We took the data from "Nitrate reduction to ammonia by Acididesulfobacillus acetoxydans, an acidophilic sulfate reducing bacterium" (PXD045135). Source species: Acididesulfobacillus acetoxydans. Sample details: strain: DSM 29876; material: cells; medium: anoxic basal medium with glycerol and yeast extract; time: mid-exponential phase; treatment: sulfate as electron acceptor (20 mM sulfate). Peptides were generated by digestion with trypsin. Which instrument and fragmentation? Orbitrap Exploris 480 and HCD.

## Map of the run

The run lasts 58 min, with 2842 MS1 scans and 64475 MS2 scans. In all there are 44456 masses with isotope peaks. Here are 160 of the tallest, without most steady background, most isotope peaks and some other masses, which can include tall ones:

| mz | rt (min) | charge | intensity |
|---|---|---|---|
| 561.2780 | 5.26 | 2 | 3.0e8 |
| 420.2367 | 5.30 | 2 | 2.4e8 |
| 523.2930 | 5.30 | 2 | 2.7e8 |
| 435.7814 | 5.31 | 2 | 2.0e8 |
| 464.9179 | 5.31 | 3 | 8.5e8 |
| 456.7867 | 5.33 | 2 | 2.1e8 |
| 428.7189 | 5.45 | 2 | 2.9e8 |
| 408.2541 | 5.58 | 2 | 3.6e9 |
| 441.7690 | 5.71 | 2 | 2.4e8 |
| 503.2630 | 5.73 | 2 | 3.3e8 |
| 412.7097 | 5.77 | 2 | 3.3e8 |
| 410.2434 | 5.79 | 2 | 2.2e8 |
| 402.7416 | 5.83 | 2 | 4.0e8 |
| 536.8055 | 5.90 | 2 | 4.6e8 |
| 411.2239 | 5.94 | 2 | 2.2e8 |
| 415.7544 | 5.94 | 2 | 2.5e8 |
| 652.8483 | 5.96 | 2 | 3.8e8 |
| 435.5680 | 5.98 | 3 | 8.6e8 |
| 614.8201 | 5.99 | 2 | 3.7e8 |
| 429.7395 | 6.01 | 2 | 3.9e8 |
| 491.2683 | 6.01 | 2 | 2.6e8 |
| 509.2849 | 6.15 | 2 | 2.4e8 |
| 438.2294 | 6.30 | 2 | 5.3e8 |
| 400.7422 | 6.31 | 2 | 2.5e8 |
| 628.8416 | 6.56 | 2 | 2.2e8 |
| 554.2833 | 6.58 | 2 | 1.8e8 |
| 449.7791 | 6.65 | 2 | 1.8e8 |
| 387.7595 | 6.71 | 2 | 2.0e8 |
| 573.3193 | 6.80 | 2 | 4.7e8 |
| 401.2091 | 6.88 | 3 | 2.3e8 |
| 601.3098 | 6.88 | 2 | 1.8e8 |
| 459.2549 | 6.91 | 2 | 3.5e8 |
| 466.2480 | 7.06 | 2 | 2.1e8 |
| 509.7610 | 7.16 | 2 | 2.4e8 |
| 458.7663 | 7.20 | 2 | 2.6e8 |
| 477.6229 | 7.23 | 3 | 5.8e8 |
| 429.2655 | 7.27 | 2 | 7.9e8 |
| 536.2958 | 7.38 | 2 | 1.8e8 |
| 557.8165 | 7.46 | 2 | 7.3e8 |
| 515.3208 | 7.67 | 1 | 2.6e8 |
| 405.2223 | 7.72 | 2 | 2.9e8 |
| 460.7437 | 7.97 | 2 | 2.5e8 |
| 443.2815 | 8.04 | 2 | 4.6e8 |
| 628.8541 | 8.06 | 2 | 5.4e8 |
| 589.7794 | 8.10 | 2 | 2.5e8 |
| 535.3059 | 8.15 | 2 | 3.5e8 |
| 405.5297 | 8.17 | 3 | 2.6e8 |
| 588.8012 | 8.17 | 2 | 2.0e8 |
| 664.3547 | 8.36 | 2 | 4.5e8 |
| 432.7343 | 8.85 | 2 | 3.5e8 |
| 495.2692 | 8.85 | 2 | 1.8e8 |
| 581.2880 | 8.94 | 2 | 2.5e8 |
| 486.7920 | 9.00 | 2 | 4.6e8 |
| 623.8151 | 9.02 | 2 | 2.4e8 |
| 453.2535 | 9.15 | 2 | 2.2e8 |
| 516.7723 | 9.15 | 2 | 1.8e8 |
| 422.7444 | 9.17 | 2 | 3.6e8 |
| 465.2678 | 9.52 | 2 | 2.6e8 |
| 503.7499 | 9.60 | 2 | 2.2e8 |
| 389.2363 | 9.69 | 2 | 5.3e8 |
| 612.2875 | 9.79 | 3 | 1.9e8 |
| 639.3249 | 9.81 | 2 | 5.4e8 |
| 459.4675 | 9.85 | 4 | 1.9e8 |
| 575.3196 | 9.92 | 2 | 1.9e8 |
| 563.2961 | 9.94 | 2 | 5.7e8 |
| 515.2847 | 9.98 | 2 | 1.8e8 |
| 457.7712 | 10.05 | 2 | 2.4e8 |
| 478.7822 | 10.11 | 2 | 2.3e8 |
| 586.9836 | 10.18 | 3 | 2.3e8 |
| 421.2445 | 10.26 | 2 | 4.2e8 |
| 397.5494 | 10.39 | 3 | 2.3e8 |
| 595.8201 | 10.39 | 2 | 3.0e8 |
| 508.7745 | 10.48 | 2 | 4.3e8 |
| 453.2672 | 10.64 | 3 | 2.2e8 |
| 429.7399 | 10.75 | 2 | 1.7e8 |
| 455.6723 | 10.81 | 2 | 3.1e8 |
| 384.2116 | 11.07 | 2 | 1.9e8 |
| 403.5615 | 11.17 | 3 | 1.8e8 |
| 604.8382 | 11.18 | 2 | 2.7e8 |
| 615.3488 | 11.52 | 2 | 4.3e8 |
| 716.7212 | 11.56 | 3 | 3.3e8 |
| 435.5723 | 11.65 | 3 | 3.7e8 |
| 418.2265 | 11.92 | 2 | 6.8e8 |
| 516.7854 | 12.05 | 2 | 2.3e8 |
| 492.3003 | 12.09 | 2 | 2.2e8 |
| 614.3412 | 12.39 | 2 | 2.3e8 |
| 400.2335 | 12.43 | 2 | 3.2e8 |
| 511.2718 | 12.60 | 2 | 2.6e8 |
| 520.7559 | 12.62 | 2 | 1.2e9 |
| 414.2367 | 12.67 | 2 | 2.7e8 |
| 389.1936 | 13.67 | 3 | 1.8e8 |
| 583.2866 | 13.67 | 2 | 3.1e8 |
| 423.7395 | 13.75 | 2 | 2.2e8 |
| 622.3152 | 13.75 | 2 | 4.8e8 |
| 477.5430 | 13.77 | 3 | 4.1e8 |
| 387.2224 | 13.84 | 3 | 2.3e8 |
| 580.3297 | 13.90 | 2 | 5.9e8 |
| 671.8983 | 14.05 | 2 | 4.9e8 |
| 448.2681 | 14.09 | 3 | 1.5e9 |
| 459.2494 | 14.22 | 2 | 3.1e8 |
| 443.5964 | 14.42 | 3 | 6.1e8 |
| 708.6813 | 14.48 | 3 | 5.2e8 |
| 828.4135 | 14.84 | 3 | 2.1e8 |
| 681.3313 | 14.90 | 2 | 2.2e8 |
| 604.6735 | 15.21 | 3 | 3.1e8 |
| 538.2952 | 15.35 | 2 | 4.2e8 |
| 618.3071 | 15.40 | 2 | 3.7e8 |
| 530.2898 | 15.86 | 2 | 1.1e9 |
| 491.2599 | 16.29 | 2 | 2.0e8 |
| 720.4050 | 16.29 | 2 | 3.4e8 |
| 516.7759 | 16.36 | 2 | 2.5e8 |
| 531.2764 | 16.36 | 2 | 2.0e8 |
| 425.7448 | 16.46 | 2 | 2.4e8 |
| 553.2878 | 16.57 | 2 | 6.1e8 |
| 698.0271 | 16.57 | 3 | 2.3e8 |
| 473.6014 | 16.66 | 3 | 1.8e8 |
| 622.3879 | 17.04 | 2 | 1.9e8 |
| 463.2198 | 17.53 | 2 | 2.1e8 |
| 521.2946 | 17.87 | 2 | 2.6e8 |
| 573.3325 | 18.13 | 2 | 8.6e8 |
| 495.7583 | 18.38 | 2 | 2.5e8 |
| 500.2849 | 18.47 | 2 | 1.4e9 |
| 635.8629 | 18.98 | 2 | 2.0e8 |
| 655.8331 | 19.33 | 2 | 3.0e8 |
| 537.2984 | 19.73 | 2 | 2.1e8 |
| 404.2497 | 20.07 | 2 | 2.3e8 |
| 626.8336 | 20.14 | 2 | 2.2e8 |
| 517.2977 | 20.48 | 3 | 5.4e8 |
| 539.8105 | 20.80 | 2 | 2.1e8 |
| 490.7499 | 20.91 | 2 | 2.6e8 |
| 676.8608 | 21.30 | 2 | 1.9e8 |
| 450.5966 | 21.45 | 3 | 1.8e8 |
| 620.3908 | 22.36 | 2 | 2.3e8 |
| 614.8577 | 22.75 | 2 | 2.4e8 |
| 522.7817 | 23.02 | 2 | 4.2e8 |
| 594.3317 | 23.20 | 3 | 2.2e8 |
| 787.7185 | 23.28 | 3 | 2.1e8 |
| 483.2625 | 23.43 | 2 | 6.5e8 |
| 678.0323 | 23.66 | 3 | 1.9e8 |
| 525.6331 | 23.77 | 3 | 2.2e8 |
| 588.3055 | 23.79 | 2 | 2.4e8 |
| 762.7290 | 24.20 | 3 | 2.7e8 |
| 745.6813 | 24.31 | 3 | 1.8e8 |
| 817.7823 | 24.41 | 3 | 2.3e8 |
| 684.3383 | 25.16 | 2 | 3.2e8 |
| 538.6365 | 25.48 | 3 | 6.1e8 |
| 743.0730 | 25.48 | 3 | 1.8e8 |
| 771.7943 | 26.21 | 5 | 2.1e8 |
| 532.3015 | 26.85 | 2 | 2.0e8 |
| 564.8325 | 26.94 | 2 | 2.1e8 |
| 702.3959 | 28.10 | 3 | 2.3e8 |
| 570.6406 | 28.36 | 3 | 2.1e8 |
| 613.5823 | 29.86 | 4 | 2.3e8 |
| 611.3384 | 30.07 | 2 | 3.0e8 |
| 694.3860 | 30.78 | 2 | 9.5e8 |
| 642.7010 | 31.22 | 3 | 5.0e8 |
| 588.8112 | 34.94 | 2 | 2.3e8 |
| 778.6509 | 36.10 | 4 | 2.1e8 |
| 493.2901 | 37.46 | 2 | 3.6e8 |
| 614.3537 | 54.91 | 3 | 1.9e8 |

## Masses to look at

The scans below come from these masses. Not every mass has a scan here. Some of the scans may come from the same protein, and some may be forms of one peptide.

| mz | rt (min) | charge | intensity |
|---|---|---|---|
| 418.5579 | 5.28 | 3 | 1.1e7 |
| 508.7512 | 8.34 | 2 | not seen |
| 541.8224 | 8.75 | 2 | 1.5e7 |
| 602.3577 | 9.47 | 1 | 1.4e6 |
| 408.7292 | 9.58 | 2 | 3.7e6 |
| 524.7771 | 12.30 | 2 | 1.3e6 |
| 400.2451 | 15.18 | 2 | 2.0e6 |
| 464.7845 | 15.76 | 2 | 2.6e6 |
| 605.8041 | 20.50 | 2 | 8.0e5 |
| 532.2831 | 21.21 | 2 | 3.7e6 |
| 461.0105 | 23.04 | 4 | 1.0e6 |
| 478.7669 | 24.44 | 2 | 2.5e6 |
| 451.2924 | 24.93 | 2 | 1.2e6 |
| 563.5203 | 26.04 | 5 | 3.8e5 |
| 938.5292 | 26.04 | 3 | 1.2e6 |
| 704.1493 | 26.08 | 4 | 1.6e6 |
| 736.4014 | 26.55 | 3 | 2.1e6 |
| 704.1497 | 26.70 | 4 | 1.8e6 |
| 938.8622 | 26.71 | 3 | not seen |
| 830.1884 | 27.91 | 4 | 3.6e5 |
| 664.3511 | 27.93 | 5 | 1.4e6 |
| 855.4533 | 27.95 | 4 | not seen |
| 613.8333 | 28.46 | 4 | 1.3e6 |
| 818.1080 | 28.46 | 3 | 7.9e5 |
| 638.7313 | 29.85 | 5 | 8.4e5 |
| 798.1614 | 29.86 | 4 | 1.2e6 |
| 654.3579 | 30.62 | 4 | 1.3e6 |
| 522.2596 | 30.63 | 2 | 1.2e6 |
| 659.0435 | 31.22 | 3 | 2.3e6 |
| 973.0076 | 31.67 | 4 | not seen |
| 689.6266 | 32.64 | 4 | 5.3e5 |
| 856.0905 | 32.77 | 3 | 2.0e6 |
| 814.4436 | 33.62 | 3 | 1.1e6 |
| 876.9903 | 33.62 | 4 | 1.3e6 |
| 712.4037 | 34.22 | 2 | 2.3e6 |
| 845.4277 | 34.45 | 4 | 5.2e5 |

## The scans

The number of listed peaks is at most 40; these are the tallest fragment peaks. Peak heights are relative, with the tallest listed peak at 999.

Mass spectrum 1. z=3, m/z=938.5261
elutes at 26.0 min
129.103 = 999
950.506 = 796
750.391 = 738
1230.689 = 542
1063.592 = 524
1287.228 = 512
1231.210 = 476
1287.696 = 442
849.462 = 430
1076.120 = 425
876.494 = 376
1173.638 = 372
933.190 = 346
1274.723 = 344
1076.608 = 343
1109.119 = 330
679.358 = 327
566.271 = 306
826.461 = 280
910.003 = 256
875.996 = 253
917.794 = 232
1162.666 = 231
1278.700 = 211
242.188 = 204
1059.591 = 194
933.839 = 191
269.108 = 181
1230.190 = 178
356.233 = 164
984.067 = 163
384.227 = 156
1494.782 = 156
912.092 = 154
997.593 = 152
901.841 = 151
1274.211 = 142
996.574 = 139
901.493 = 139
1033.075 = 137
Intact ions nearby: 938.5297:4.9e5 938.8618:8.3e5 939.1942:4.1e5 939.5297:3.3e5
Peak labels:
y_8	950.506
y_6	750.391
y_9	1063.592
y_7	849.462
b_16²⁺+i	876.494
b_10-NH3	1076.608
y_5	679.358
y_4	566.271
b_15²⁺	826.461
b_16²⁺	875.996
y_10	1162.666
b_2	242.188
b_20-NH3²⁺	1059.591
b_23-NH3²⁺	1230.190
b_3	356.233
Best hit: IKNLEVNGKPVKDTDVLTVAINNYR
Match confidence: 90%

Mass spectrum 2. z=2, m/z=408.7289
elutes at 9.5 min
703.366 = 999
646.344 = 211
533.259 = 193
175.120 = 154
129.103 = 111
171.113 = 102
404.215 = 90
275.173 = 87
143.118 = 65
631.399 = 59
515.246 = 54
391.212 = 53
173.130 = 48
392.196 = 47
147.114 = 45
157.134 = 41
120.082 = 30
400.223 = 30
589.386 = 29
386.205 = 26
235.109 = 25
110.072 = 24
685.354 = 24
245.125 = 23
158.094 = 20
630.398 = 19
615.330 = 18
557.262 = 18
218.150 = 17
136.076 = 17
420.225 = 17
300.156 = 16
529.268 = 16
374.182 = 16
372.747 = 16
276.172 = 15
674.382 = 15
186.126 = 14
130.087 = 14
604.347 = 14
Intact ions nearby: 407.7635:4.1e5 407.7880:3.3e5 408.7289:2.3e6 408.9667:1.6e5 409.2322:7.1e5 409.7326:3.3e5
Peak labels:
y_7	703.366
y_6	646.344
y_5	533.259
y_1-H2O	129.103
b_2	171.113
y_4	404.215
y_3	275.173
a_2	143.118
y_5-H2O	515.246
y_1	147.114
y_4-H2O	386.205
y_7-H2O	685.354
y_2	218.150
GIE internal	300.156
y_1-NH3	130.087
Best hit: IGIEEGAK
Match confidence: 99%

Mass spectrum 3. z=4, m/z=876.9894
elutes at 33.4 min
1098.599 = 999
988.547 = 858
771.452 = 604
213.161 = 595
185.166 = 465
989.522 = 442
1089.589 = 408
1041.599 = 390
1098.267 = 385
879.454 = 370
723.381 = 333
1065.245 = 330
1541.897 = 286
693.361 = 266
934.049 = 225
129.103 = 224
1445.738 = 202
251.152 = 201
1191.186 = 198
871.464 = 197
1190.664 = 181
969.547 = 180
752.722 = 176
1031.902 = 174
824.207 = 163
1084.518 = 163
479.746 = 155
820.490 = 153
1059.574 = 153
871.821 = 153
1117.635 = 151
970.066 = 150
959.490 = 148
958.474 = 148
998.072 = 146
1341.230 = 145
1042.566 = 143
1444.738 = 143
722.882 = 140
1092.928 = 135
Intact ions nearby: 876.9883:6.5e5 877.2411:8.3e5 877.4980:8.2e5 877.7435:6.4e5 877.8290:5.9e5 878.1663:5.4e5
Peak labels:
y_30³⁺+i	1098.599
y_27³⁺	988.547
b_2	213.161
a_2	185.166
y_19²⁺	1041.599
y_30³⁺	1098.267
y_29³⁺	1065.245
y_17²⁺	934.049
y_18²⁺	998.072
y_24²⁺	1341.230
Best hit: VIVTEPGKWAQDVSQIDLTVSRDAKGQPVLVR
Match confidence: 60%
Competing matches: something unlisted [40%]
Apparently also in the isolation window: HLSNGLAWPIPITLSVSKEQAAGLK, 3+, precursor 877.49. Ions: b_2 251.152, b_8 879.454, b_10 1089.589, y_11 1117.635, y_15 1541.897

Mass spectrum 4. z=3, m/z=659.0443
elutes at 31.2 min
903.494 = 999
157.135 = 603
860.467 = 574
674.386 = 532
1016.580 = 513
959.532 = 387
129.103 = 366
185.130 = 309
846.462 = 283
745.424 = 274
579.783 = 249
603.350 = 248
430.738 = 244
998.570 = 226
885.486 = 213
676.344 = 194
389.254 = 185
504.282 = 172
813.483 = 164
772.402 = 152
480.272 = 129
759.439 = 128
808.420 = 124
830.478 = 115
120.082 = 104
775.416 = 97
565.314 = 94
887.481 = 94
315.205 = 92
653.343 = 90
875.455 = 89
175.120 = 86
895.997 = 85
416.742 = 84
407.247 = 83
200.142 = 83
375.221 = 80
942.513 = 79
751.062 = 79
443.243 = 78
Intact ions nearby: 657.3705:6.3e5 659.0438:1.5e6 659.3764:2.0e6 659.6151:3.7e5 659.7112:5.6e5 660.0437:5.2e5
Peak labels:
y_9	903.494
a_2	157.135
b_8	860.467
y_6	674.386
y_10	1016.580
b_9	959.532
b_2	185.130
y_7	745.424
y_5	603.350
b_8²⁺	430.738
y_10-H2O	998.570
y_9-H2O	885.486
y_3	389.254
y_4	504.282
b_9²⁺	480.272
imm(F)	120.082
y_17-NH3²⁺	887.481
y_1	175.120
y_17²⁺	895.997
b_9-NH3	942.513
y_9-H2O²⁺	443.243
Best hit: AIGTKFNQVIGTAAVDLTR
Match confidence: 99%

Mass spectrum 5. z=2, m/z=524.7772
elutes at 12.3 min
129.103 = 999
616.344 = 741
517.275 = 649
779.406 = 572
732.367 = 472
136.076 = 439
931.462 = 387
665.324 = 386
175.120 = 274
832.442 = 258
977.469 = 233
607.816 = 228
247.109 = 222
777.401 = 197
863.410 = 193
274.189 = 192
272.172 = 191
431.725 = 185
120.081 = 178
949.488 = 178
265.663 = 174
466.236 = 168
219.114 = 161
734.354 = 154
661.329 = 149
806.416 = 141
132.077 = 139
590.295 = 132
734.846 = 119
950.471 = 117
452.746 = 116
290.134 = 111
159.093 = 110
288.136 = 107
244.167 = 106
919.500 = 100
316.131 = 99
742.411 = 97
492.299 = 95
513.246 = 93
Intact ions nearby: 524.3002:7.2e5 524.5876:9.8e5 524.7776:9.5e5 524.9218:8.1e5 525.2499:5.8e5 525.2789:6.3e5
Peak labels:
y_5	616.344
y_4	517.275
y_6	779.406
imm(Y)	136.076
y_8-H2O	931.462
y_1	175.120
y_2	274.189
y_7²⁺	431.725
y_8-H2O²⁺	466.236
Best hit: VST(-18.01)YVNEVR
Match confidence: 75%
Competing matches: VS(-18.01)TYVNEVR [15%]

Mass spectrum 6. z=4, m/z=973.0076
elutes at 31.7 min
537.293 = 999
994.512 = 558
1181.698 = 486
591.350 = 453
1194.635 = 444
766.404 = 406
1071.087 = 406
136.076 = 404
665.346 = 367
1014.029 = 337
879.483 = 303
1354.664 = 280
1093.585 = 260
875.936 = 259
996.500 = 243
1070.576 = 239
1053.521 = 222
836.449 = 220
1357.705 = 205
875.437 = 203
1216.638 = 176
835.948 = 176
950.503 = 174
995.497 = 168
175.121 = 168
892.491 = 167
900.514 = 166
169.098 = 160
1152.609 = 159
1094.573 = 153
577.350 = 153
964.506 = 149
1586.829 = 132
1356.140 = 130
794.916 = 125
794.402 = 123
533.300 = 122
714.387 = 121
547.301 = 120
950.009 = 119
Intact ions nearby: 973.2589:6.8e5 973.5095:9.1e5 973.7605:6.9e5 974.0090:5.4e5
Peak labels:
y_5	537.293
y_9	994.512
b_11	1181.698
b_11²⁺	591.350
y_11	1194.635
y_7	766.404
b_19²⁺+i	1071.087
imm(Y)	136.076
y_6	665.346
b_18²⁺	1014.029
y_8	879.483
y_24²⁺	1354.664
y_10	1093.585
y_16²⁺+i	875.936
b_19²⁺	1070.576
y_19²⁺	1053.521
b_15²⁺+i	836.449
y_12	1357.705
y_16²⁺	875.437
b_15²⁺	835.948
b_17²⁺+i	950.503
y_1	175.121
b_16²⁺	892.491
b_2	169.098
y_15	1586.829
b_10-NH3²⁺	533.300
y_10²⁺	547.301
b_17²⁺	950.009
Best hit: APITKDKTLNVPDYNLDQLYGATYTVDLTQPAGHR
Match confidence: 90%

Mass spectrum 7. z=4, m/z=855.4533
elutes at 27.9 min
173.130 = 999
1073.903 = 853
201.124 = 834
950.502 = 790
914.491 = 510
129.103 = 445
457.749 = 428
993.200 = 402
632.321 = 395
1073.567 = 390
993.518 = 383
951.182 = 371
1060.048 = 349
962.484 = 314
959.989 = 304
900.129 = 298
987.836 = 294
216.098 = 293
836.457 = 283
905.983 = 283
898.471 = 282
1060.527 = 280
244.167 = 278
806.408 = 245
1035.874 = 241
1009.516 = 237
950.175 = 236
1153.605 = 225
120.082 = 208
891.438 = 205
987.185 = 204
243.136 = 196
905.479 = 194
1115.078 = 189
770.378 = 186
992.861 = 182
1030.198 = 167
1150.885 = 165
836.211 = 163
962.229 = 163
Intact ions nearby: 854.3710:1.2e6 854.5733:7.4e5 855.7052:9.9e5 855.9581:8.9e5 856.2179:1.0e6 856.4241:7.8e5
Peak labels:
a_2	173.130
y_30³⁺+i	1073.903
b_2	201.124
y_8	914.491
y_8²⁺	457.749
y_28³⁺+i	993.200
y_5	632.321
y_30³⁺	1073.567
y_16²⁺+i	905.983
y_29³⁺	1035.874
b_10-H2O	1009.516
y_27³⁺	950.175
imm(F)	120.082
y_16²⁺	905.479
y_28³⁺	992.861
Best hit: TVLEQGVQDGGKGIQVAGLTFKYDPGKPTMQR
Match confidence: 60%
Competing matches: something unlisted [40%]

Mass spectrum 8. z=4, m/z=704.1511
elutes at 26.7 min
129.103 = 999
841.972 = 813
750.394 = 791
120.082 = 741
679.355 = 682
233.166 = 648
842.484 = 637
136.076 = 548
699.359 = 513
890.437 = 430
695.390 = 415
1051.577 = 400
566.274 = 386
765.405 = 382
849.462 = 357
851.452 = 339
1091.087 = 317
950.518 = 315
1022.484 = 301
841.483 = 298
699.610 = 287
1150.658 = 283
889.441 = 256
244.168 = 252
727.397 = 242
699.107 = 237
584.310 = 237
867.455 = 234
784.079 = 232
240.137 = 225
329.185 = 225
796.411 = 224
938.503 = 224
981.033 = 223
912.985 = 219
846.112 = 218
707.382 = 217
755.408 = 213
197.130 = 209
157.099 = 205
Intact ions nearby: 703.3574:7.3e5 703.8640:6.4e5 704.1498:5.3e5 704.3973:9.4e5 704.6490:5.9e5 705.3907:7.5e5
Same neutral mass as scan 1, in a different charge state. The peaks in common include scan 1's y_4, y_5, y_6, y_7 and y_8.
Peak labels:
y_6	750.394
y_5	679.355
imm(Y)	136.076
y_4	566.274
y_7	849.462
y_8	950.518
Best hit: IKNLEVNGKPVKDTDVLTVAINNYR
Match confidence: 60%
Competing matches: something unlisted [40%]

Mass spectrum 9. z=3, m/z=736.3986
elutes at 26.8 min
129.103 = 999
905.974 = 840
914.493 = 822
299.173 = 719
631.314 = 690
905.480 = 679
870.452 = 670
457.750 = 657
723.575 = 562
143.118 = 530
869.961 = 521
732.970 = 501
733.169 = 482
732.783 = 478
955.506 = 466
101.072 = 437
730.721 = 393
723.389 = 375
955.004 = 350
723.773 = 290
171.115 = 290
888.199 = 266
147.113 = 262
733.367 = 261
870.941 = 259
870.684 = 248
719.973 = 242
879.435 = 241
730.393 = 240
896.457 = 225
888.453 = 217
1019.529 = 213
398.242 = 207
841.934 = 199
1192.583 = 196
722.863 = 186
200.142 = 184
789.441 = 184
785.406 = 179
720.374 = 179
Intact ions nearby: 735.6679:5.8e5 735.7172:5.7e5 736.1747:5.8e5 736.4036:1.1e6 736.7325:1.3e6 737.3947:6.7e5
Peak labels:
y_16²⁺+i	905.974
y_8	914.493
b_3	299.173
y_16²⁺	905.480
y_8²⁺	457.750
a_2	143.118
y_15²⁺	869.961
y_17²⁺+i	955.506
imm(Q)	101.072
prec-NH3³⁺	730.721
y_17²⁺	955.004
b_2	171.115
prec-H2O³⁺	730.393
b_4	398.242
y_10	1192.583
Best hit: GIQVAGLTFKYDPGKPTMQR
Match confidence: 90%

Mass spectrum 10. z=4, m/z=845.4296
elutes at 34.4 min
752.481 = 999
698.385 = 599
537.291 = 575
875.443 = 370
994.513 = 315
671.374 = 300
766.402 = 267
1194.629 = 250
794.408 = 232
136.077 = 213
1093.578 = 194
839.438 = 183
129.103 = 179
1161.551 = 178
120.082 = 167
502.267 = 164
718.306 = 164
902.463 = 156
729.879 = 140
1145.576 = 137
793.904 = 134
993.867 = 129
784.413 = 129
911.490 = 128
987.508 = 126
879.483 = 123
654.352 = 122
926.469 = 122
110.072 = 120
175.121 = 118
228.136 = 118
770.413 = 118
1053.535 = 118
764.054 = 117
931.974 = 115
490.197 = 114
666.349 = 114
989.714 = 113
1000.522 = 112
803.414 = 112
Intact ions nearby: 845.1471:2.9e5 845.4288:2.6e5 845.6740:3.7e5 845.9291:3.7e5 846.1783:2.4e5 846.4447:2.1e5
Against scan 6, this peptide measures about 510.31 Da lighter. Shared peaks include that scan's y_5, y_7, y_8, y_9, y_10, y_11, y_16²⁺ and y_19²⁺. Shifted by that mass: scan 6's b_11 to 671.374 (b_6 here).
Peak labels:
y_5	537.291
y_16²⁺	875.443
y_9	994.513
b_6	671.374
y_7	766.402
y_11	1194.629
y_15²⁺+i	794.408
imm(Y)	136.077
y_10	1093.578
PDYNLD internal	718.306
y_13²⁺	729.879
y_15²⁺	793.904
y_18-NH3²⁺	987.508
y_8	879.483
b_6-NH3	654.352
imm(H)	110.072
y_1	175.121
LN internal	228.136
y_19²⁺	1053.535
y_17²⁺	931.974
PDYN internal	490.197
Best hit: DKTLNVPDYNLDQLYGATYTVDLTQPAGHR
Match confidence: 90%

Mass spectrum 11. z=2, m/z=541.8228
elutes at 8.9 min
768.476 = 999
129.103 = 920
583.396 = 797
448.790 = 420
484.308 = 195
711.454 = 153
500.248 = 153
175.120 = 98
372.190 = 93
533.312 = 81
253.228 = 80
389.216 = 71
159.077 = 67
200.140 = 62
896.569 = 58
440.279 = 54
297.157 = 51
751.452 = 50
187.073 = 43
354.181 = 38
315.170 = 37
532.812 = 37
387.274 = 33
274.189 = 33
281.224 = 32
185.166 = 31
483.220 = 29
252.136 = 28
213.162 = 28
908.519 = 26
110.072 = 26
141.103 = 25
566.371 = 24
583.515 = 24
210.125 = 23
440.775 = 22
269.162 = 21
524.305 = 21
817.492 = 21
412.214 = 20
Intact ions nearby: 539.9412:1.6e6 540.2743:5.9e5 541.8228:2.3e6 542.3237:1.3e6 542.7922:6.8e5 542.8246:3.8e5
Peak labels:
y_7	768.476
y_5	583.396
y_8²⁺	448.790
y_9²⁺	484.308
y_6	711.454
b_5	500.248
y_1	175.120
b_4	372.190
prec-NH3²⁺	533.312
a_2	159.077
AK internal	200.140
y_8	896.569
y_8-NH3²⁺	440.279
b_3-H2O	297.157
y_7-NH3	751.452
b_2	187.073
b_4-H2O	354.181
b_3	315.170
prec-H2O²⁺	532.812
y_3	387.274
y_2	274.189
VL-CO internal	185.166
b_5-NH3	483.220
VL internal	213.162
b_9	908.519
y_5-NH3	566.371
Best hit: DAKGQPVLVR
Match confidence: 99%

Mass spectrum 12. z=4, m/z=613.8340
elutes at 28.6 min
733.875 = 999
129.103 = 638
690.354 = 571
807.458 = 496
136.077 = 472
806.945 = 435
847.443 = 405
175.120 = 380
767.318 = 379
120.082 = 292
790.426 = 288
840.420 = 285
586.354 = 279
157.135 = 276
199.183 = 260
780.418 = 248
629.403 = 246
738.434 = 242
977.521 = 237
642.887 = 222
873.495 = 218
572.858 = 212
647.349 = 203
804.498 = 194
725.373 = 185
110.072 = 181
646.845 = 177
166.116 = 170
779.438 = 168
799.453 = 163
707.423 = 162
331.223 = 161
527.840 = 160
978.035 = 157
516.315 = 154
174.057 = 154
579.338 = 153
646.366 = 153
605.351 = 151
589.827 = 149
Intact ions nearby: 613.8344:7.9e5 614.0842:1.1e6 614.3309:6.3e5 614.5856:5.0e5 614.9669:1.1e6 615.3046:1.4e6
Peak labels:
y_13²⁺	733.875
y_12²⁺	690.354
imm(Y)	136.077
y_15²⁺	847.443
y_1	175.120
imm(F)	120.082
y_14²⁺	790.426
a_2	157.135
y_21³⁺	780.418
y_17²⁺	977.521
b_8	873.495
y_11²⁺+i	647.349
y_13-NH3²⁺	725.373
y_11²⁺	646.845
y_2²⁺	166.116
y_2	331.223
b_6	646.366
y_10²⁺	589.827
Best hit: IAGKEFINLSSNNYLGLATDRR
Match confidence: 99%

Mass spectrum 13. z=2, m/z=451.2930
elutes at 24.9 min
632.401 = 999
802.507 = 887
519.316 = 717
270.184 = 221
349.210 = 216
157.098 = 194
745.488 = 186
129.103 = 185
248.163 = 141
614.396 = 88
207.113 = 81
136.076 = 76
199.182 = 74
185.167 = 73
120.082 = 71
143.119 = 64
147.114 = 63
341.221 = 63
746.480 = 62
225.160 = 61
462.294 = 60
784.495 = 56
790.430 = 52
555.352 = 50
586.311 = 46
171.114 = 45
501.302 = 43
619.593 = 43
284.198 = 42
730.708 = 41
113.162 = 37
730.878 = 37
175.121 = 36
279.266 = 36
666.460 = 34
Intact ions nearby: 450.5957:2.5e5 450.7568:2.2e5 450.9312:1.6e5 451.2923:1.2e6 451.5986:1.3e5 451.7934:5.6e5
Peak labels:
y_6	632.401
y_8	802.507
y_5	519.316
b_3	270.184
y_3	349.210
b_2	157.098
y_7	745.488
a_2	129.103
y_2	248.163
y_6-H2O	614.396
GI-CO internal	143.119
y_1	147.114
GILG internal	341.221
y_4	462.294
y_8-H2O	784.495
GI internal	171.114
y_5-H2O	501.302
GIL internal	284.198
Best hit: VGILGLTTK
Match confidence: 99%

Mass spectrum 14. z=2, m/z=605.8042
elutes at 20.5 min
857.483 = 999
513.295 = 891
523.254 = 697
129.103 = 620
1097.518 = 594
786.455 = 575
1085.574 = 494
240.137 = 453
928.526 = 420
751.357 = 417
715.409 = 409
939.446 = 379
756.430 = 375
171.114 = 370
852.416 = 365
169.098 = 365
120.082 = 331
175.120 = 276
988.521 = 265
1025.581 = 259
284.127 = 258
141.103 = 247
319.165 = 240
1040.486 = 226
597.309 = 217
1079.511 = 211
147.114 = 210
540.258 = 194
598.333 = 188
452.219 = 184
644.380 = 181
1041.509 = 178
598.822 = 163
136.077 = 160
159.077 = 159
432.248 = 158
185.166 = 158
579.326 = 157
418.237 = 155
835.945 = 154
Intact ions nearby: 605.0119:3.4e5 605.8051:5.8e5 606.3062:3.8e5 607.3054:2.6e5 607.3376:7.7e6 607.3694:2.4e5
Peak labels:
y_1-H2O	129.103
y_11	1097.518
y_7	751.357
y_9	939.446
b_2	171.114
y_8	852.416
imm(F)	120.082
y_3	319.165
y_10	1040.486
y_11-H2O	1079.511
y_1	147.114
y_11-H2O²⁺	540.258
y_4	432.248
Best hit: IGTSTGDFLGDK
Match confidence: 99%

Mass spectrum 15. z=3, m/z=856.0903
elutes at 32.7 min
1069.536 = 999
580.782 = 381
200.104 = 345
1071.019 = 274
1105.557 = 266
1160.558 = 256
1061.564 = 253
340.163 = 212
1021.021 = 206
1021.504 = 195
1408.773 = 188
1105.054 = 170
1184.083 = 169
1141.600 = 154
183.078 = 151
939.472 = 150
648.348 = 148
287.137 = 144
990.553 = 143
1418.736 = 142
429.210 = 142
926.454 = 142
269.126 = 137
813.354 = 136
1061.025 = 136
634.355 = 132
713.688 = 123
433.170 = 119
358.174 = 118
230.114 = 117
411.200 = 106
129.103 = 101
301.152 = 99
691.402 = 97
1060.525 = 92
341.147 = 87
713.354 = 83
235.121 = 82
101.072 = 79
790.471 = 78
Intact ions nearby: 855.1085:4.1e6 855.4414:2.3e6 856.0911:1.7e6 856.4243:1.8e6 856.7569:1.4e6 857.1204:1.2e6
Peak labels:
y_20²⁺	1069.536
b_2	200.104
y_21²⁺+i	1105.557
b_4-H2O	340.163
y_21²⁺	1105.054
y_23²⁺	1184.083
b_2-NH3	183.078
y_18²⁺	939.472
b_3	287.137
y_9	990.553
y_13	1418.736
b_5	429.210
b_3-H2O	269.126
y_20-NH3²⁺	1061.025
b_4	358.174
SAA internal	230.114
b_5-H2O	411.200
y_1-H2O	129.103
y_6	691.402
y_20-H2O²⁺	1060.525
b_4-NH3	341.147
imm(Q)	101.072
y_7	790.471
Best hit: AQSAAPYGDSSLGNWAAEVTKDTVK
Match confidence: 90%

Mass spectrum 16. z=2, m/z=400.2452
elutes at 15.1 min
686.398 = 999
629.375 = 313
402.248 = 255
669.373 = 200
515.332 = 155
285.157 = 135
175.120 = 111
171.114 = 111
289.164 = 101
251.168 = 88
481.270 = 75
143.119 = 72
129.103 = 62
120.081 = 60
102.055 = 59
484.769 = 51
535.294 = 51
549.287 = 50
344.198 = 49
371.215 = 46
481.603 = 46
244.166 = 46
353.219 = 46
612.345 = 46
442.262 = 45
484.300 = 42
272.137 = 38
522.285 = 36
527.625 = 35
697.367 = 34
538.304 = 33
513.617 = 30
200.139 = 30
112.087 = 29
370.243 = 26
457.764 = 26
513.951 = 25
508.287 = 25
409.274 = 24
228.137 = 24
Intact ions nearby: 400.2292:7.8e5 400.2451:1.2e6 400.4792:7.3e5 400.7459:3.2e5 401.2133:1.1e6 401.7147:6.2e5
Peak labels:
y_6	686.398
y_5	629.375
y_3	402.248
y_6-NH3	669.373
y_4	515.332
b_3	285.157
y_1	175.120
b_2	171.114
y_2	289.164
a_2	143.119
y_5-NH3	612.345
y_2-NH3	272.137
NL-CO internal	200.139
imm(R-NH3)	112.087
NL internal	228.137
Best hit: IGNLLNR
Match confidence: 95%

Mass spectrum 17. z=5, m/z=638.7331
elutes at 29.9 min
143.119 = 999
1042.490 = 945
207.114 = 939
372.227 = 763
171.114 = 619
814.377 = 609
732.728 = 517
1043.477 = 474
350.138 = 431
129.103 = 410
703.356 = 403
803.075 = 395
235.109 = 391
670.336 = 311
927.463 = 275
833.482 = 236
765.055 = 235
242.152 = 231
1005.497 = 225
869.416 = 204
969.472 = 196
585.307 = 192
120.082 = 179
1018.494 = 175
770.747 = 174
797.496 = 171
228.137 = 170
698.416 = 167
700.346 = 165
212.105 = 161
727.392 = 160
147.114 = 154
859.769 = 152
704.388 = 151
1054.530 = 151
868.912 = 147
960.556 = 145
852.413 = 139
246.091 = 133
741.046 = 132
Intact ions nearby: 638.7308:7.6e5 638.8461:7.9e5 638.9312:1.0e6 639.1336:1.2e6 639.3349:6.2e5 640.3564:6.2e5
Peak labels:
a_2	143.119
y_4	372.227
b_2	171.114
y_1-H2O	129.103
y_20³⁺	703.356
y_23³⁺	803.075
y_19³⁺	670.336
b_3	242.152
y_18²⁺	969.472
imm(F)	120.082
VAG internal	228.137
y_1	147.114
y_25³⁺	859.769
y_20²⁺	1054.530
y_8	852.413
y_21³⁺	741.046
Best hit: AVATGVNGIDAIVAGHTHALFGQHTYTDPAGK
Match confidence: 90%

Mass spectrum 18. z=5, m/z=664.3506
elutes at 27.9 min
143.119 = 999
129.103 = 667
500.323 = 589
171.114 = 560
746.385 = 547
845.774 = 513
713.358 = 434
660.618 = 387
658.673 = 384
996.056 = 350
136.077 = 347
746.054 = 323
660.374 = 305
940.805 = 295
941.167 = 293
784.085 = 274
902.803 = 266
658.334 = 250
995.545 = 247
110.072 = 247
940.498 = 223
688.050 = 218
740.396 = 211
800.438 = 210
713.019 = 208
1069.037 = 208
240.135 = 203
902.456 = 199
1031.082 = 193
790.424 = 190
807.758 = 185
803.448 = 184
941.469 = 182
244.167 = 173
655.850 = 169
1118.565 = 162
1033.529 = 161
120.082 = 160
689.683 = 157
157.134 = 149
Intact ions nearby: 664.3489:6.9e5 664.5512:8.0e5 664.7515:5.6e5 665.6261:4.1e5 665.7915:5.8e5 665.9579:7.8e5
Against scan 17, the neutral mass is about 128.09 Da heavier. Shared peaks include scan 17's b_2. Shifted by that mass, divided by the ion's charge: that scan's y_4 to 500.323 (y_5 here), y_18²⁺ to 1033.529 (y_19²⁺ here), y_19³⁺ to 713.019 (y_20³⁺ here), y_20²⁺ to 1118.565 (y_21²⁺ here), y_20³⁺ to 746.054 (y_21³⁺ here).
Peak labels:
a_2	143.119
y_1-H2O	129.103
y_5	500.323
b_2	171.114
y_21³⁺+i	746.385
y_24³⁺	845.774
y_20³⁺+i	713.358
imm(Y)	136.077
y_21³⁺	746.054
imm(H)	110.072
y_27³⁺	940.498
y_20³⁺	713.019
y_20²⁺	1069.037
y_26³⁺	902.456
y_21²⁺	1118.565
y_19²⁺	1033.529
imm(F)	120.082
Best hit: AVATGVNGIDAIVAGHTHALFGQHTYTDPAGKK
Match confidence: 60%
Competing matches: something unlisted [40%]

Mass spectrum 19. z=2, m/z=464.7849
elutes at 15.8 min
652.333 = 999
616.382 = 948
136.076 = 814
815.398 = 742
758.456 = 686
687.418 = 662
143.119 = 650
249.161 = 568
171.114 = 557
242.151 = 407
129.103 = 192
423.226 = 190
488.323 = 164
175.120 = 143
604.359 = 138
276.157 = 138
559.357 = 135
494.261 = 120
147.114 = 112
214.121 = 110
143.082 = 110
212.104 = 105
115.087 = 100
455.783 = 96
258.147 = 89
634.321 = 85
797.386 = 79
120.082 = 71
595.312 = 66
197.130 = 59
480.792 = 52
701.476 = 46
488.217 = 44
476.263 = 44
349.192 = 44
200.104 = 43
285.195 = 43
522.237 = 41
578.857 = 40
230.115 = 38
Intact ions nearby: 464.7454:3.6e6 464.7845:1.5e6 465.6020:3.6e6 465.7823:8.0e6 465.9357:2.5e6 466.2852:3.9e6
Peak labels:
y_6	616.382
y_8	758.456
y_7	687.418
a_2	143.119
b_2	171.114
b_3	242.151
y_4	488.323
y_1	175.120
y_5	559.357
AA internal	143.082
GAT-H2O internal	212.104
AA-CO internal	115.087
prec-H2O²⁺	455.783
AAG internal	200.104
GAT internal	230.115
Best hit: GLAAGATLVR
Match confidence: 99%
Apparently also in the isolation window: IYGTAFEK, 2+, precursor 464.75. Ions: y_1 147.114, y_2 276.157, y_3 423.226, y_4 494.261, y_5 595.312, y_6 652.333, y_7 815.398

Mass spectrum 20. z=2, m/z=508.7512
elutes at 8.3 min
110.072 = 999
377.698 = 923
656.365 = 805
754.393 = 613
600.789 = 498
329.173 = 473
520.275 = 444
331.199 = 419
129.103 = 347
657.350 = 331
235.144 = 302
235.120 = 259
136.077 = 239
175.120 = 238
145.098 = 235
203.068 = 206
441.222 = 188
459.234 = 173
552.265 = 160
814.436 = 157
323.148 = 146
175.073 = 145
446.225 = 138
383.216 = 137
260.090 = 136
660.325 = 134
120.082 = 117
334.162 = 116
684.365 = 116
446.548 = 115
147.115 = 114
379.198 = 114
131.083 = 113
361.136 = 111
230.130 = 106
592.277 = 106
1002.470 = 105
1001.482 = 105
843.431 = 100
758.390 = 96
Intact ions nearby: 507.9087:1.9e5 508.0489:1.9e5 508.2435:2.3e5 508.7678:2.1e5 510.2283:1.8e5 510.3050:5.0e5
Peak labels:
y_6	656.365
y_3	331.199
y_1-H2O	129.103
b_2	203.068
y_8	814.436
a_2	175.073
y_4	446.225
b_3	260.090
y_1	147.115
b_4	361.136
Best hit: SDGTPIDPSK
Match confidence: 99%

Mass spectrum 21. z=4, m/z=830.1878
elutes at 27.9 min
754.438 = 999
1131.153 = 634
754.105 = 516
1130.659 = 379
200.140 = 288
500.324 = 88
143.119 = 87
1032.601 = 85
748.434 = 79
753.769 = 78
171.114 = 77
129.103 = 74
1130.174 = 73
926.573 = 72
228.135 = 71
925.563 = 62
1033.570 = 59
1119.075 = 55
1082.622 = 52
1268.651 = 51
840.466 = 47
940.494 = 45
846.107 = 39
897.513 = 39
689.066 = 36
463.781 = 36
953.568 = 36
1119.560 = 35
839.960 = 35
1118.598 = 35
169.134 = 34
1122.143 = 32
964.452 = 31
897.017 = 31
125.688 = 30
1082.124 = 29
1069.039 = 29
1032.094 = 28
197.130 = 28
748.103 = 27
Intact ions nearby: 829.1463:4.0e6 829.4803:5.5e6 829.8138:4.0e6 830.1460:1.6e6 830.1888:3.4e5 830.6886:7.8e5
Peak labels:
y_5	500.324
a_2	143.119
b_2	171.114
y_1-H2O	129.103
y_27³⁺	940.494
y_20²⁺	1069.039
Best hit: AVATGVNGIDAIVAGHTHALFGQHTYTDPAGKK
Match confidence: 60%
Competing matches: something unlisted [40%]

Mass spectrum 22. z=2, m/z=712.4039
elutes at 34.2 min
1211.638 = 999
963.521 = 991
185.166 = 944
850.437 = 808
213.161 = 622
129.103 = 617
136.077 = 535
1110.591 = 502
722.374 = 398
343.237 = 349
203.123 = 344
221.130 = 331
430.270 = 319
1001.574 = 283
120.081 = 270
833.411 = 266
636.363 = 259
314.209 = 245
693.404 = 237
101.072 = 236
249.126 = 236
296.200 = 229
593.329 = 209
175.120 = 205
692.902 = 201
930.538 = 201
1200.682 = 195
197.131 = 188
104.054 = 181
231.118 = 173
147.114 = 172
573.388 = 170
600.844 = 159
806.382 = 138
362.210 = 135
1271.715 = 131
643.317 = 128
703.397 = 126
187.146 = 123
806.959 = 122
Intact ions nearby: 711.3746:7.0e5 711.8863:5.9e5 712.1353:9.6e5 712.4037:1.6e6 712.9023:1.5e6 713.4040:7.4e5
Peak labels:
y_10	1211.638
y_8	963.521
a_2	185.166
y_7	850.437
b_2	213.161
y_1-H2O	129.103
imm(Y)	136.077
y_9	1110.591
y_6	722.374
y_3	343.237
TF-CO internal	221.130
y_4	430.270
imm(F)	120.081
y_7-NH3	833.411
b_3	314.209
imm(Q)	101.072
TF internal	249.126
b_3-H2O	296.200
y_5	593.329
PV internal	197.131
y_1	147.114
LTF internal	362.210
prec-H2O²⁺	703.397
Best hit: VLTFLQEYSPVK
Match confidence: 99%
Apparently also in the isolation window: MVDTPVYLNAQDILAAQAEIDAKAKR, 4+, precursor 711.88. Ions: y_1 175.120, b_2 231.118, y_5 573.388, b_6 643.317, b_7 806.382, y_8 930.538, y_9 1001.574, y_11 1200.682, y_12 1271.715

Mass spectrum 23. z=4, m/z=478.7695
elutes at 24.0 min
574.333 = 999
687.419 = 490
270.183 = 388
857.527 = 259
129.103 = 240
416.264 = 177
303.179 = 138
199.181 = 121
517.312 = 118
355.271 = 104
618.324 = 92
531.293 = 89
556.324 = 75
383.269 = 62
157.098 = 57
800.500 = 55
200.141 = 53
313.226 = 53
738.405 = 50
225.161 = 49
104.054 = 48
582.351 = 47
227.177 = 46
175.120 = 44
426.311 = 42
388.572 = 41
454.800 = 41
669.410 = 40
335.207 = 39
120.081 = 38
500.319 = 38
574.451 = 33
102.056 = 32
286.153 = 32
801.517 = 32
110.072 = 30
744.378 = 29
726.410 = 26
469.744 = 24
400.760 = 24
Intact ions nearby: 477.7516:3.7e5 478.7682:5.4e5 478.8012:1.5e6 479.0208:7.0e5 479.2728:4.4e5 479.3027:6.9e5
Peak labels:
y_3	416.264
y_2	303.179
KII internal	355.271
y_5	618.324
y_4	531.293
b_2	200.141
b_3	313.226
imm(M)	104.054
b_10²⁺	582.351
y_1	175.120
b_4	426.311
b_10³⁺	388.572
imm(F)	120.081
y_2-NH3	286.153
imm(H)	110.072
Best hit: AKIIPFKHLDMSDLQR
Match confidence: 99%
Apparently also in the isolation window: VGLIGTLGAR, 2+, precursor 478.80. Ions: b_2 157.098, b_3 270.183, b_4 383.269, y_5 517.312, y_6 574.333, y_7 687.419, y_8 800.500, y_9 857.527

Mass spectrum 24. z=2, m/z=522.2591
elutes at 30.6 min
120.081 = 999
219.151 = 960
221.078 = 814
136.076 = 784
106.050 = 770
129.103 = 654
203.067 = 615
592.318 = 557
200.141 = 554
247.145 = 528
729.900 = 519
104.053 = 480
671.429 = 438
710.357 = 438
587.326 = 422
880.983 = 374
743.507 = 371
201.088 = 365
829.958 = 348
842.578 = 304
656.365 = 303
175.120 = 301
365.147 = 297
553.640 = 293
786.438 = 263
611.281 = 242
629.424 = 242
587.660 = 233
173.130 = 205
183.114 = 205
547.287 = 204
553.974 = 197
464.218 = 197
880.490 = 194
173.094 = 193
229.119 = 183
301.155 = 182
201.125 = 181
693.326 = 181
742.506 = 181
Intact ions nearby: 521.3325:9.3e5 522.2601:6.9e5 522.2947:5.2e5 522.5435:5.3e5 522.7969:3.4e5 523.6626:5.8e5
Peak labels:
imm(F)	120.081
a_2	219.151
y_2	221.078
imm(Y)	136.076
y_1	106.050
y_2-H2O	203.067
b_2	247.145
b_6	710.357
SNY internal	365.147
b_5	547.287
VSNY internal	464.218
b_6-NH3	693.326
Best hit: FVVSNYLDS
Match confidence: 99%

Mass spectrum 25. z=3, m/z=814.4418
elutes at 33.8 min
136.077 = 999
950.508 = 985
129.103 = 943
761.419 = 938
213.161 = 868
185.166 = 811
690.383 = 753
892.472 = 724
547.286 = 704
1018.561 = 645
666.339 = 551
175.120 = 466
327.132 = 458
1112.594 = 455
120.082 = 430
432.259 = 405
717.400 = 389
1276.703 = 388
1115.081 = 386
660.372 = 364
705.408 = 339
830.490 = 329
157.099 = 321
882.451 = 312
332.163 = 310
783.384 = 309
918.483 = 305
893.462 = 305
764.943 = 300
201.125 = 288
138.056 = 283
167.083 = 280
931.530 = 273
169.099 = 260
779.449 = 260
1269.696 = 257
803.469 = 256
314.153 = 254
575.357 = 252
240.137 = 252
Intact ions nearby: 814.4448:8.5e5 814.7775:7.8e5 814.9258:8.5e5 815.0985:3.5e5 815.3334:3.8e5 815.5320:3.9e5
Peak labels:
y_17²⁺	950.508
b_2	213.161
a_2	185.166
y_6	690.383
y_9	1018.561
y_1	175.120
y_20²⁺	1115.081
y_16-NH3²⁺	893.462
y_8	931.530
y_7	803.469
y_5	575.357
Best hit: VIVTEPGKWAQDVSQIDLTVSR
Match confidence: 90%

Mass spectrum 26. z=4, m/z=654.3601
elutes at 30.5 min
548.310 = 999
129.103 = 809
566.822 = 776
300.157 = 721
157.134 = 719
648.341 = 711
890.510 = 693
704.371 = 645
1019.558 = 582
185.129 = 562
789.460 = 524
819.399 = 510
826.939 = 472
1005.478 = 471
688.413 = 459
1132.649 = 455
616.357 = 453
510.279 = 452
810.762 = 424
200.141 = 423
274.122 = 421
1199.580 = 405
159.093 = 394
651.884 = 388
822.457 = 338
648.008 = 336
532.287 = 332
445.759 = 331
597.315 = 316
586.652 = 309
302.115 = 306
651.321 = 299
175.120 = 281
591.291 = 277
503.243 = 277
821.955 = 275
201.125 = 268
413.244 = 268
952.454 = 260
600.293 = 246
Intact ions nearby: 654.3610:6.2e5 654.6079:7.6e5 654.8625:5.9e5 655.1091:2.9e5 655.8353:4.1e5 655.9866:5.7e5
Peak labels:
y_11²⁺	566.822
b_3	300.157
a_2	157.134
y_9	890.510
y_10	1019.558
b_2	185.129
y_8	789.460
y_7	688.413
y_11	1132.649
y_12²⁺	616.357
y_10²⁺	510.279
y_23³⁺	810.762
b_11	1199.580
y_13²⁺	651.884
y_16-NH3²⁺+i	822.457
y_9²⁺	445.759
y_1	175.120
b_11-H2O²⁺	591.291
y_16-NH3²⁺	821.955
b_4	413.244
b_11²⁺	600.293
Best hit: IADLIEKDGEDLAVLETTGTGKGLR
Match confidence: 99%

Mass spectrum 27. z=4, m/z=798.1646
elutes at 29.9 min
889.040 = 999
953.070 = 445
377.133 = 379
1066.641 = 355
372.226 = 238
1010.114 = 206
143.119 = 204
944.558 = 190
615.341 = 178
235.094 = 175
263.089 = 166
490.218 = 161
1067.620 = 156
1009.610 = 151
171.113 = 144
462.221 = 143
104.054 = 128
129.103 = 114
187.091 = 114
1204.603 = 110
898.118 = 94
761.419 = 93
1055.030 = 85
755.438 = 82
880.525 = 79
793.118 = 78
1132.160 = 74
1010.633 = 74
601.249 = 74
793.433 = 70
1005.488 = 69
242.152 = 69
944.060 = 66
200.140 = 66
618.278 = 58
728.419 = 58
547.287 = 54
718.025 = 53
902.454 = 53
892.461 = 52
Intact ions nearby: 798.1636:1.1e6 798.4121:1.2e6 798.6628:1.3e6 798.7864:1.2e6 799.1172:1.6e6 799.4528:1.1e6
Same neutral mass as scan 17, at another charge and at about the same time. Recurring here: that scan's b_2, b_3 and y_4.
Peak labels:
y_4	372.226
a_2	143.119
b_2	171.113
y_1-H2O	129.103
b_3	242.152
Best hit: AVATGVNGIDAIVAGHTHALFGQHTYTDPAGK
Match confidence: 60%
Competing matches: something unlisted [40%]

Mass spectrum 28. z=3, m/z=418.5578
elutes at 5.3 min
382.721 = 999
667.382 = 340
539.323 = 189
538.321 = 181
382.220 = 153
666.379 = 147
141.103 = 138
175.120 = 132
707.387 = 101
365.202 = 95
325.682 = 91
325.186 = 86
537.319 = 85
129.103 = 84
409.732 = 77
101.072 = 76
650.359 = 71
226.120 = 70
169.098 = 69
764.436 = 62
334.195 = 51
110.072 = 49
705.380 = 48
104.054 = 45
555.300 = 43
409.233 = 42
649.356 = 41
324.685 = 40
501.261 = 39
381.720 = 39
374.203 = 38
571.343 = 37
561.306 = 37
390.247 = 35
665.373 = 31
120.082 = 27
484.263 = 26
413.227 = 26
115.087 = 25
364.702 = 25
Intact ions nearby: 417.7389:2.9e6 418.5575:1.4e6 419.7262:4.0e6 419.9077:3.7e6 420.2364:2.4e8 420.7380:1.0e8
Peak labels:
y_1	175.120
imm(H)	110.072
imm(M)	104.054
y_5	555.300
b_4	501.261
y_4	484.263
y_3	413.227
Best hit: VRNMPTAAHTR
Match confidence: 90%

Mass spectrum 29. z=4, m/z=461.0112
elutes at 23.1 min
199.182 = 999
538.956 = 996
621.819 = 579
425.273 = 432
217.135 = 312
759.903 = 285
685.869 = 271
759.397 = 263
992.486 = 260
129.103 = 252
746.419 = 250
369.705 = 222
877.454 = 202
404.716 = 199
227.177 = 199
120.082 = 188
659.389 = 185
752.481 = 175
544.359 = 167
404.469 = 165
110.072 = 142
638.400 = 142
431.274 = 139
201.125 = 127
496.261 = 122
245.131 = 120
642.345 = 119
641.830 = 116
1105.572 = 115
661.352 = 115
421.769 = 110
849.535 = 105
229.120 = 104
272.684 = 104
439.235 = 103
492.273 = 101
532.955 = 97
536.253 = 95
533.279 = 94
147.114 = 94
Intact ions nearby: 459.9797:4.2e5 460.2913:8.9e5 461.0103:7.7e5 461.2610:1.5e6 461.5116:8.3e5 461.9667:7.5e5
Peak labels:
a_2	199.182
y_13³⁺	538.956
y_10²⁺	621.819
b_7²⁺	425.273
PF-CO internal	217.135
y_12²⁺+i	759.903
y_11²⁺	685.869
y_12²⁺	759.397
y_8	992.486
y_1-H2O	129.103
y_6	746.419
y_7	877.454
y_13⁴⁺+i	404.716
b_2	227.177
imm(F)	120.082
y_5	659.389
y_4	544.359
y_13⁴⁺	404.469
imm(H)	110.072
y_3	431.274
LD-CO internal	201.125
PF internal	245.131
y_9	1105.572
b_7	849.535
LD internal	229.120
y_4²⁺	272.684
y_7²⁺	439.235
y_1	147.114
Best hit: IIPFKHLDMSDLQRK
Match confidence: 99%

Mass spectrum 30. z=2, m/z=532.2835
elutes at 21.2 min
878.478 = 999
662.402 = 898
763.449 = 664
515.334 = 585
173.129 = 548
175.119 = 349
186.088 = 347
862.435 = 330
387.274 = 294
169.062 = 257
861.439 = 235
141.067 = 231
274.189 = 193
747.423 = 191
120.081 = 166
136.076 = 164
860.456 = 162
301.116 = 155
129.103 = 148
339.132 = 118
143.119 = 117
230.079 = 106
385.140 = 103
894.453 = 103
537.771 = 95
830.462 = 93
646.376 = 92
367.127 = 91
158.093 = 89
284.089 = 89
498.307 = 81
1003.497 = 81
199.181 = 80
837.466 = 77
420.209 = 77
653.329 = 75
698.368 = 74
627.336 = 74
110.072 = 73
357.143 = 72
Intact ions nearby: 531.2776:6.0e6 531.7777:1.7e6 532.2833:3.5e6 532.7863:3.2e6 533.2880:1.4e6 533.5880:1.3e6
Peak labels:
y_7	878.478
y_5	662.402
y_6	763.449
y_4	515.334
y_1	175.119
b_2	186.088
y_3	387.274
b_2-NH3	169.062
y_2	274.189
imm(F)	120.081
b_3	301.116
ND internal	230.079
b_4-NH3	385.140
a_2	158.093
b_3-NH3	284.089
y_4-NH3	498.307
Best hit: ANDTFQLVR
Match confidence: 99%

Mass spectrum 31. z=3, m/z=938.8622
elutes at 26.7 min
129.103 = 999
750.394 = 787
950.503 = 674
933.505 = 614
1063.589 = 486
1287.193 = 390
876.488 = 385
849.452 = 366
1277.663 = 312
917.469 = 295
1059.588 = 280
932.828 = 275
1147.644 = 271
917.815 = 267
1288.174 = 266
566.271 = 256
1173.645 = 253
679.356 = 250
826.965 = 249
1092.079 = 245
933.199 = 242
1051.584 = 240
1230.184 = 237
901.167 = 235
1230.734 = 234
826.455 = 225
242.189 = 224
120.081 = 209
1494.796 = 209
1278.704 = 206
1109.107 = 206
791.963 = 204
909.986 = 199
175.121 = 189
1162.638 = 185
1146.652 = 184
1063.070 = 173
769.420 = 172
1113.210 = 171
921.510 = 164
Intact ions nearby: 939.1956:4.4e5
Peak labels: no assignments
Best hit: unknown

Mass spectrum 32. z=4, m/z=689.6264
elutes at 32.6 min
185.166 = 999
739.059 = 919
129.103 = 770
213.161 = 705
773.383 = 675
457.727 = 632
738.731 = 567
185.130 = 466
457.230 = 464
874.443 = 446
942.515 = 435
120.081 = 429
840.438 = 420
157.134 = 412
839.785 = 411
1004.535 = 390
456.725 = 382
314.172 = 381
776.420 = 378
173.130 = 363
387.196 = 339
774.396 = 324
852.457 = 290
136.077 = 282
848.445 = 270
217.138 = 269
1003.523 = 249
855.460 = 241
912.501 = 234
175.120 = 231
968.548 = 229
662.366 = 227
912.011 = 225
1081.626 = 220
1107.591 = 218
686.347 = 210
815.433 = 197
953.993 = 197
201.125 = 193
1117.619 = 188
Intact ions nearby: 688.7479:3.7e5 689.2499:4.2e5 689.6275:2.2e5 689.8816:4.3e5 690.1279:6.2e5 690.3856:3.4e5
Against scan 25, the neutral mass is about 314.17 Da heavier. Recurring here: scan 25's b_2. Moved by the same mass, divided by the ion's charge: scan 25's y_6 to 1004.535 (y_9 here), y_7 to 1117.619 (y_10 here), y_17²⁺ to 1107.591 (y_20²⁺ here).
Peak labels:
a_2	185.166
y_20³⁺+i	739.059
y_1-H2O	129.103
b_2	213.161
y_20³⁺	738.731
y_9	1004.535
y_7	776.420
y_23³⁺	848.445
b_10	1081.626
y_20²⁺	1107.591
y_22³⁺	815.433
y_2-NH3	201.125
y_10	1117.619
Best hit: VIVTEPGKWAQDVSQIDLTVSRDAK
Match confidence: 90%

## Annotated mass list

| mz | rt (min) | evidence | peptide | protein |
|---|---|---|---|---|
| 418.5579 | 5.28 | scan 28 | VRNMPTAAHTR | 8-amino-7-oxononanoate synthase (A0A8S0W2I6) |
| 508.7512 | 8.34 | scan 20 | SDGTPIDPSK | Bacterial capsule synthesis protein PGA_cap YfkN (A0A8S0WNU7) |
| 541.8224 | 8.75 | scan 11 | DAKGQPVLVR | Bacterial capsule synthesis protein PGA_cap YfkN (A0A8S0WNU7) |
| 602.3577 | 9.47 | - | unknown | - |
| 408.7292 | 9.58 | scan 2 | IGIEEGAK | Aldehyde dehydrogenase family (A0A8S0VWA3) |
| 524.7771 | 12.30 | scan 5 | VST(-18.01)YVNEVR (site uncertain) | Bacterial capsule synthesis protein PGA_cap YfkN (A0A8S0WNU7) |
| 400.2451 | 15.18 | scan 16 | IGNLLNR | CBS domain protein (A0A8S0XUR8) |
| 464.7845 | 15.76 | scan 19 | GLAAGATLVR | methylmalonate-semialdehyde dehydrogenase (CoA acylating) (A0A8S0Y2B4) |
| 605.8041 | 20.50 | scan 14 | IGTSTGDFLGDK | Bacterial capsule synthesis protein PGA_cap YfkN (A0A8S0WNU7) |
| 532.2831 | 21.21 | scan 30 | ANDTFQLVR | Bacterial capsule synthesis protein PGA_cap YfkN (A0A8S0WNU7) |
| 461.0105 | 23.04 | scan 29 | IIPFKHLDMSDLQRK | 8-amino-7-oxononanoate synthase (A0A8S0W2I6) |
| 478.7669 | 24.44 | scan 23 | AKIIPFKHLDMSDLQR | 8-amino-7-oxononanoate synthase (A0A8S0W2I6) |
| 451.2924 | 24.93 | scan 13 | VGILGLTTK | Bacterial capsule synthesis protein PGA_cap YfkN (A0A8S0WNU7) |
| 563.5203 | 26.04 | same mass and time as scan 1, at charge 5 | IKNLEVNGKPVKDTDVLTVAINNYR | Bacterial capsule synthesis protein PGA_cap YfkN (A0A8S0WNU7) |
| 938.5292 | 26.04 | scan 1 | IKNLEVNGKPVKDTDVLTVAINNYR | Bacterial capsule synthesis protein PGA_cap YfkN (A0A8S0WNU7) |
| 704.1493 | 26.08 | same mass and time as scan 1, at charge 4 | IKNLEVNGKPVKDTDVLTVAINNYR | Bacterial capsule synthesis protein PGA_cap YfkN (A0A8S0WNU7) |
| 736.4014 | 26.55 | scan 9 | GIQVAGLTFKYDPGKPTMQR | Bacterial capsule synthesis protein PGA_cap YfkN (A0A8S0WNU7) |
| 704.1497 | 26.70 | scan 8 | IKNLEVNGKPVKDTDVLTVAINNYR (uncertain) | Bacterial capsule synthesis protein PGA_cap YfkN (A0A8S0WNU7), if the peptide is right |
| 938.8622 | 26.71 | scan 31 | unknown | - |
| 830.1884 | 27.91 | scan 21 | AVATGVNGIDAIVAGHTHALFGQHTYTDPAGKK (uncertain) | Bacterial capsule synthesis protein PGA_cap YfkN (A0A8S0WNU7), if the peptide is right |
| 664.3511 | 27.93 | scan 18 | AVATGVNGIDAIVAGHTHALFGQHTYTDPAGKK (uncertain) | Bacterial capsule synthesis protein PGA_cap YfkN (A0A8S0WNU7), if the peptide is right |
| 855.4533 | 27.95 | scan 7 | TVLEQGVQDGGKGIQVAGLTFKYDPGKPTMQR (uncertain) | Bacterial capsule synthesis protein PGA_cap YfkN (A0A8S0WNU7), if the peptide is right |
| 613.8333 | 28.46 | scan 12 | IAGKEFINLSSNNYLGLATDRR | 8-amino-7-oxononanoate synthase (A0A8S0W2I6) |
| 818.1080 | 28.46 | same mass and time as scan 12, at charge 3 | IAGKEFINLSSNNYLGLATDRR | 8-amino-7-oxononanoate synthase (A0A8S0W2I6) |
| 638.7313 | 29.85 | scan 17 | AVATGVNGIDAIVAGHTHALFGQHTYTDPAGK | Bacterial capsule synthesis protein PGA_cap YfkN (A0A8S0WNU7) |
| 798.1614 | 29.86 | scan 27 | AVATGVNGIDAIVAGHTHALFGQHTYTDPAGK (uncertain) | Bacterial capsule synthesis protein PGA_cap YfkN (A0A8S0WNU7), if the peptide is right |
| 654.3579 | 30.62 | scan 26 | IADLIEKDGEDLAVLETTGTGKGLR | Aldehyde dehydrogenase family (A0A8S0VWA3) |
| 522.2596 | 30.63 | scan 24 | FVVSNYLDS | CBS domain protein (A0A8S0XUR8) |
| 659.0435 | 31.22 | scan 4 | AIGTKFNQVIGTAAVDLTR | Bacterial capsule synthesis protein PGA_cap YfkN (A0A8S0WNU7) |
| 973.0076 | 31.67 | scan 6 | APITKDKTLNVPDYNLDQLYGATYTVDLTQPAGHR | Bacterial capsule synthesis protein PGA_cap YfkN (A0A8S0WNU7) |
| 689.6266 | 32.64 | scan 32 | VIVTEPGKWAQDVSQIDLTVSRDAK | Bacterial capsule synthesis protein PGA_cap YfkN (A0A8S0WNU7) |
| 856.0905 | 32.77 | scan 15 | AQSAAPYGDSSLGNWAAEVTKDTVK | Bacterial capsule synthesis protein PGA_cap YfkN (A0A8S0WNU7) |
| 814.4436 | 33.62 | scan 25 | VIVTEPGKWAQDVSQIDLTVSR | Bacterial capsule synthesis protein PGA_cap YfkN (A0A8S0WNU7) |
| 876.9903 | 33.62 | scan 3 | VIVTEPGKWAQDVSQIDLTVSRDAKGQPVLVR (uncertain) | Bacterial capsule synthesis protein PGA_cap YfkN (A0A8S0WNU7), if the peptide is right |
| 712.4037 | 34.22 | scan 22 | VLTFLQEYSPVK | Cobalamin (Vitamin B12)-binding domain protein (A0A8S0XBX1) |
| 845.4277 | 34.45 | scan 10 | DKTLNVPDYNLDQLYGATYTVDLTQPAGHR | Bacterial capsule synthesis protein PGA_cap YfkN (A0A8S0WNU7) |

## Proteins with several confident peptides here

- Scans 1, 4, 5, 6, 9, 10, 11, 13, 14, 15, 17, 20, 25, 30 and 32: 15 peptides of Bacterial capsule synthesis protein PGA_cap YfkN (DEACI_0585, A0A8S0WNU7). These scans cover residues 344-387, 446-465, 472-481, 508-516, 574-582, 688-696, 756-787, 789-820, 857-868 and 953-1012 of its 1217 residues. Scans 3, 7, 8, 18, 21 and 27 may belong here too.
- Scans 2 and 26: 2 peptides of Aldehyde dehydrogenase family (DEACI_1276, A0A8S0VWA3). These scans cover residues 74-98 and 340-347 of its 488 residues.
- Scans 12, 23, 28 and 29: 4 peptides of 8-amino-7-oxononanoate synthase (DEACI_1361, A0A8S0W2I6). These scans cover residues 39-60, 148-164 and 366-376 of its 396 residues.
- Scans 16 and 24: 2 peptides of CBS domain protein (DEACI_0293, A0A8S0XUR8). These scans cover residues 80-86 and 140-148 of its 148 residues.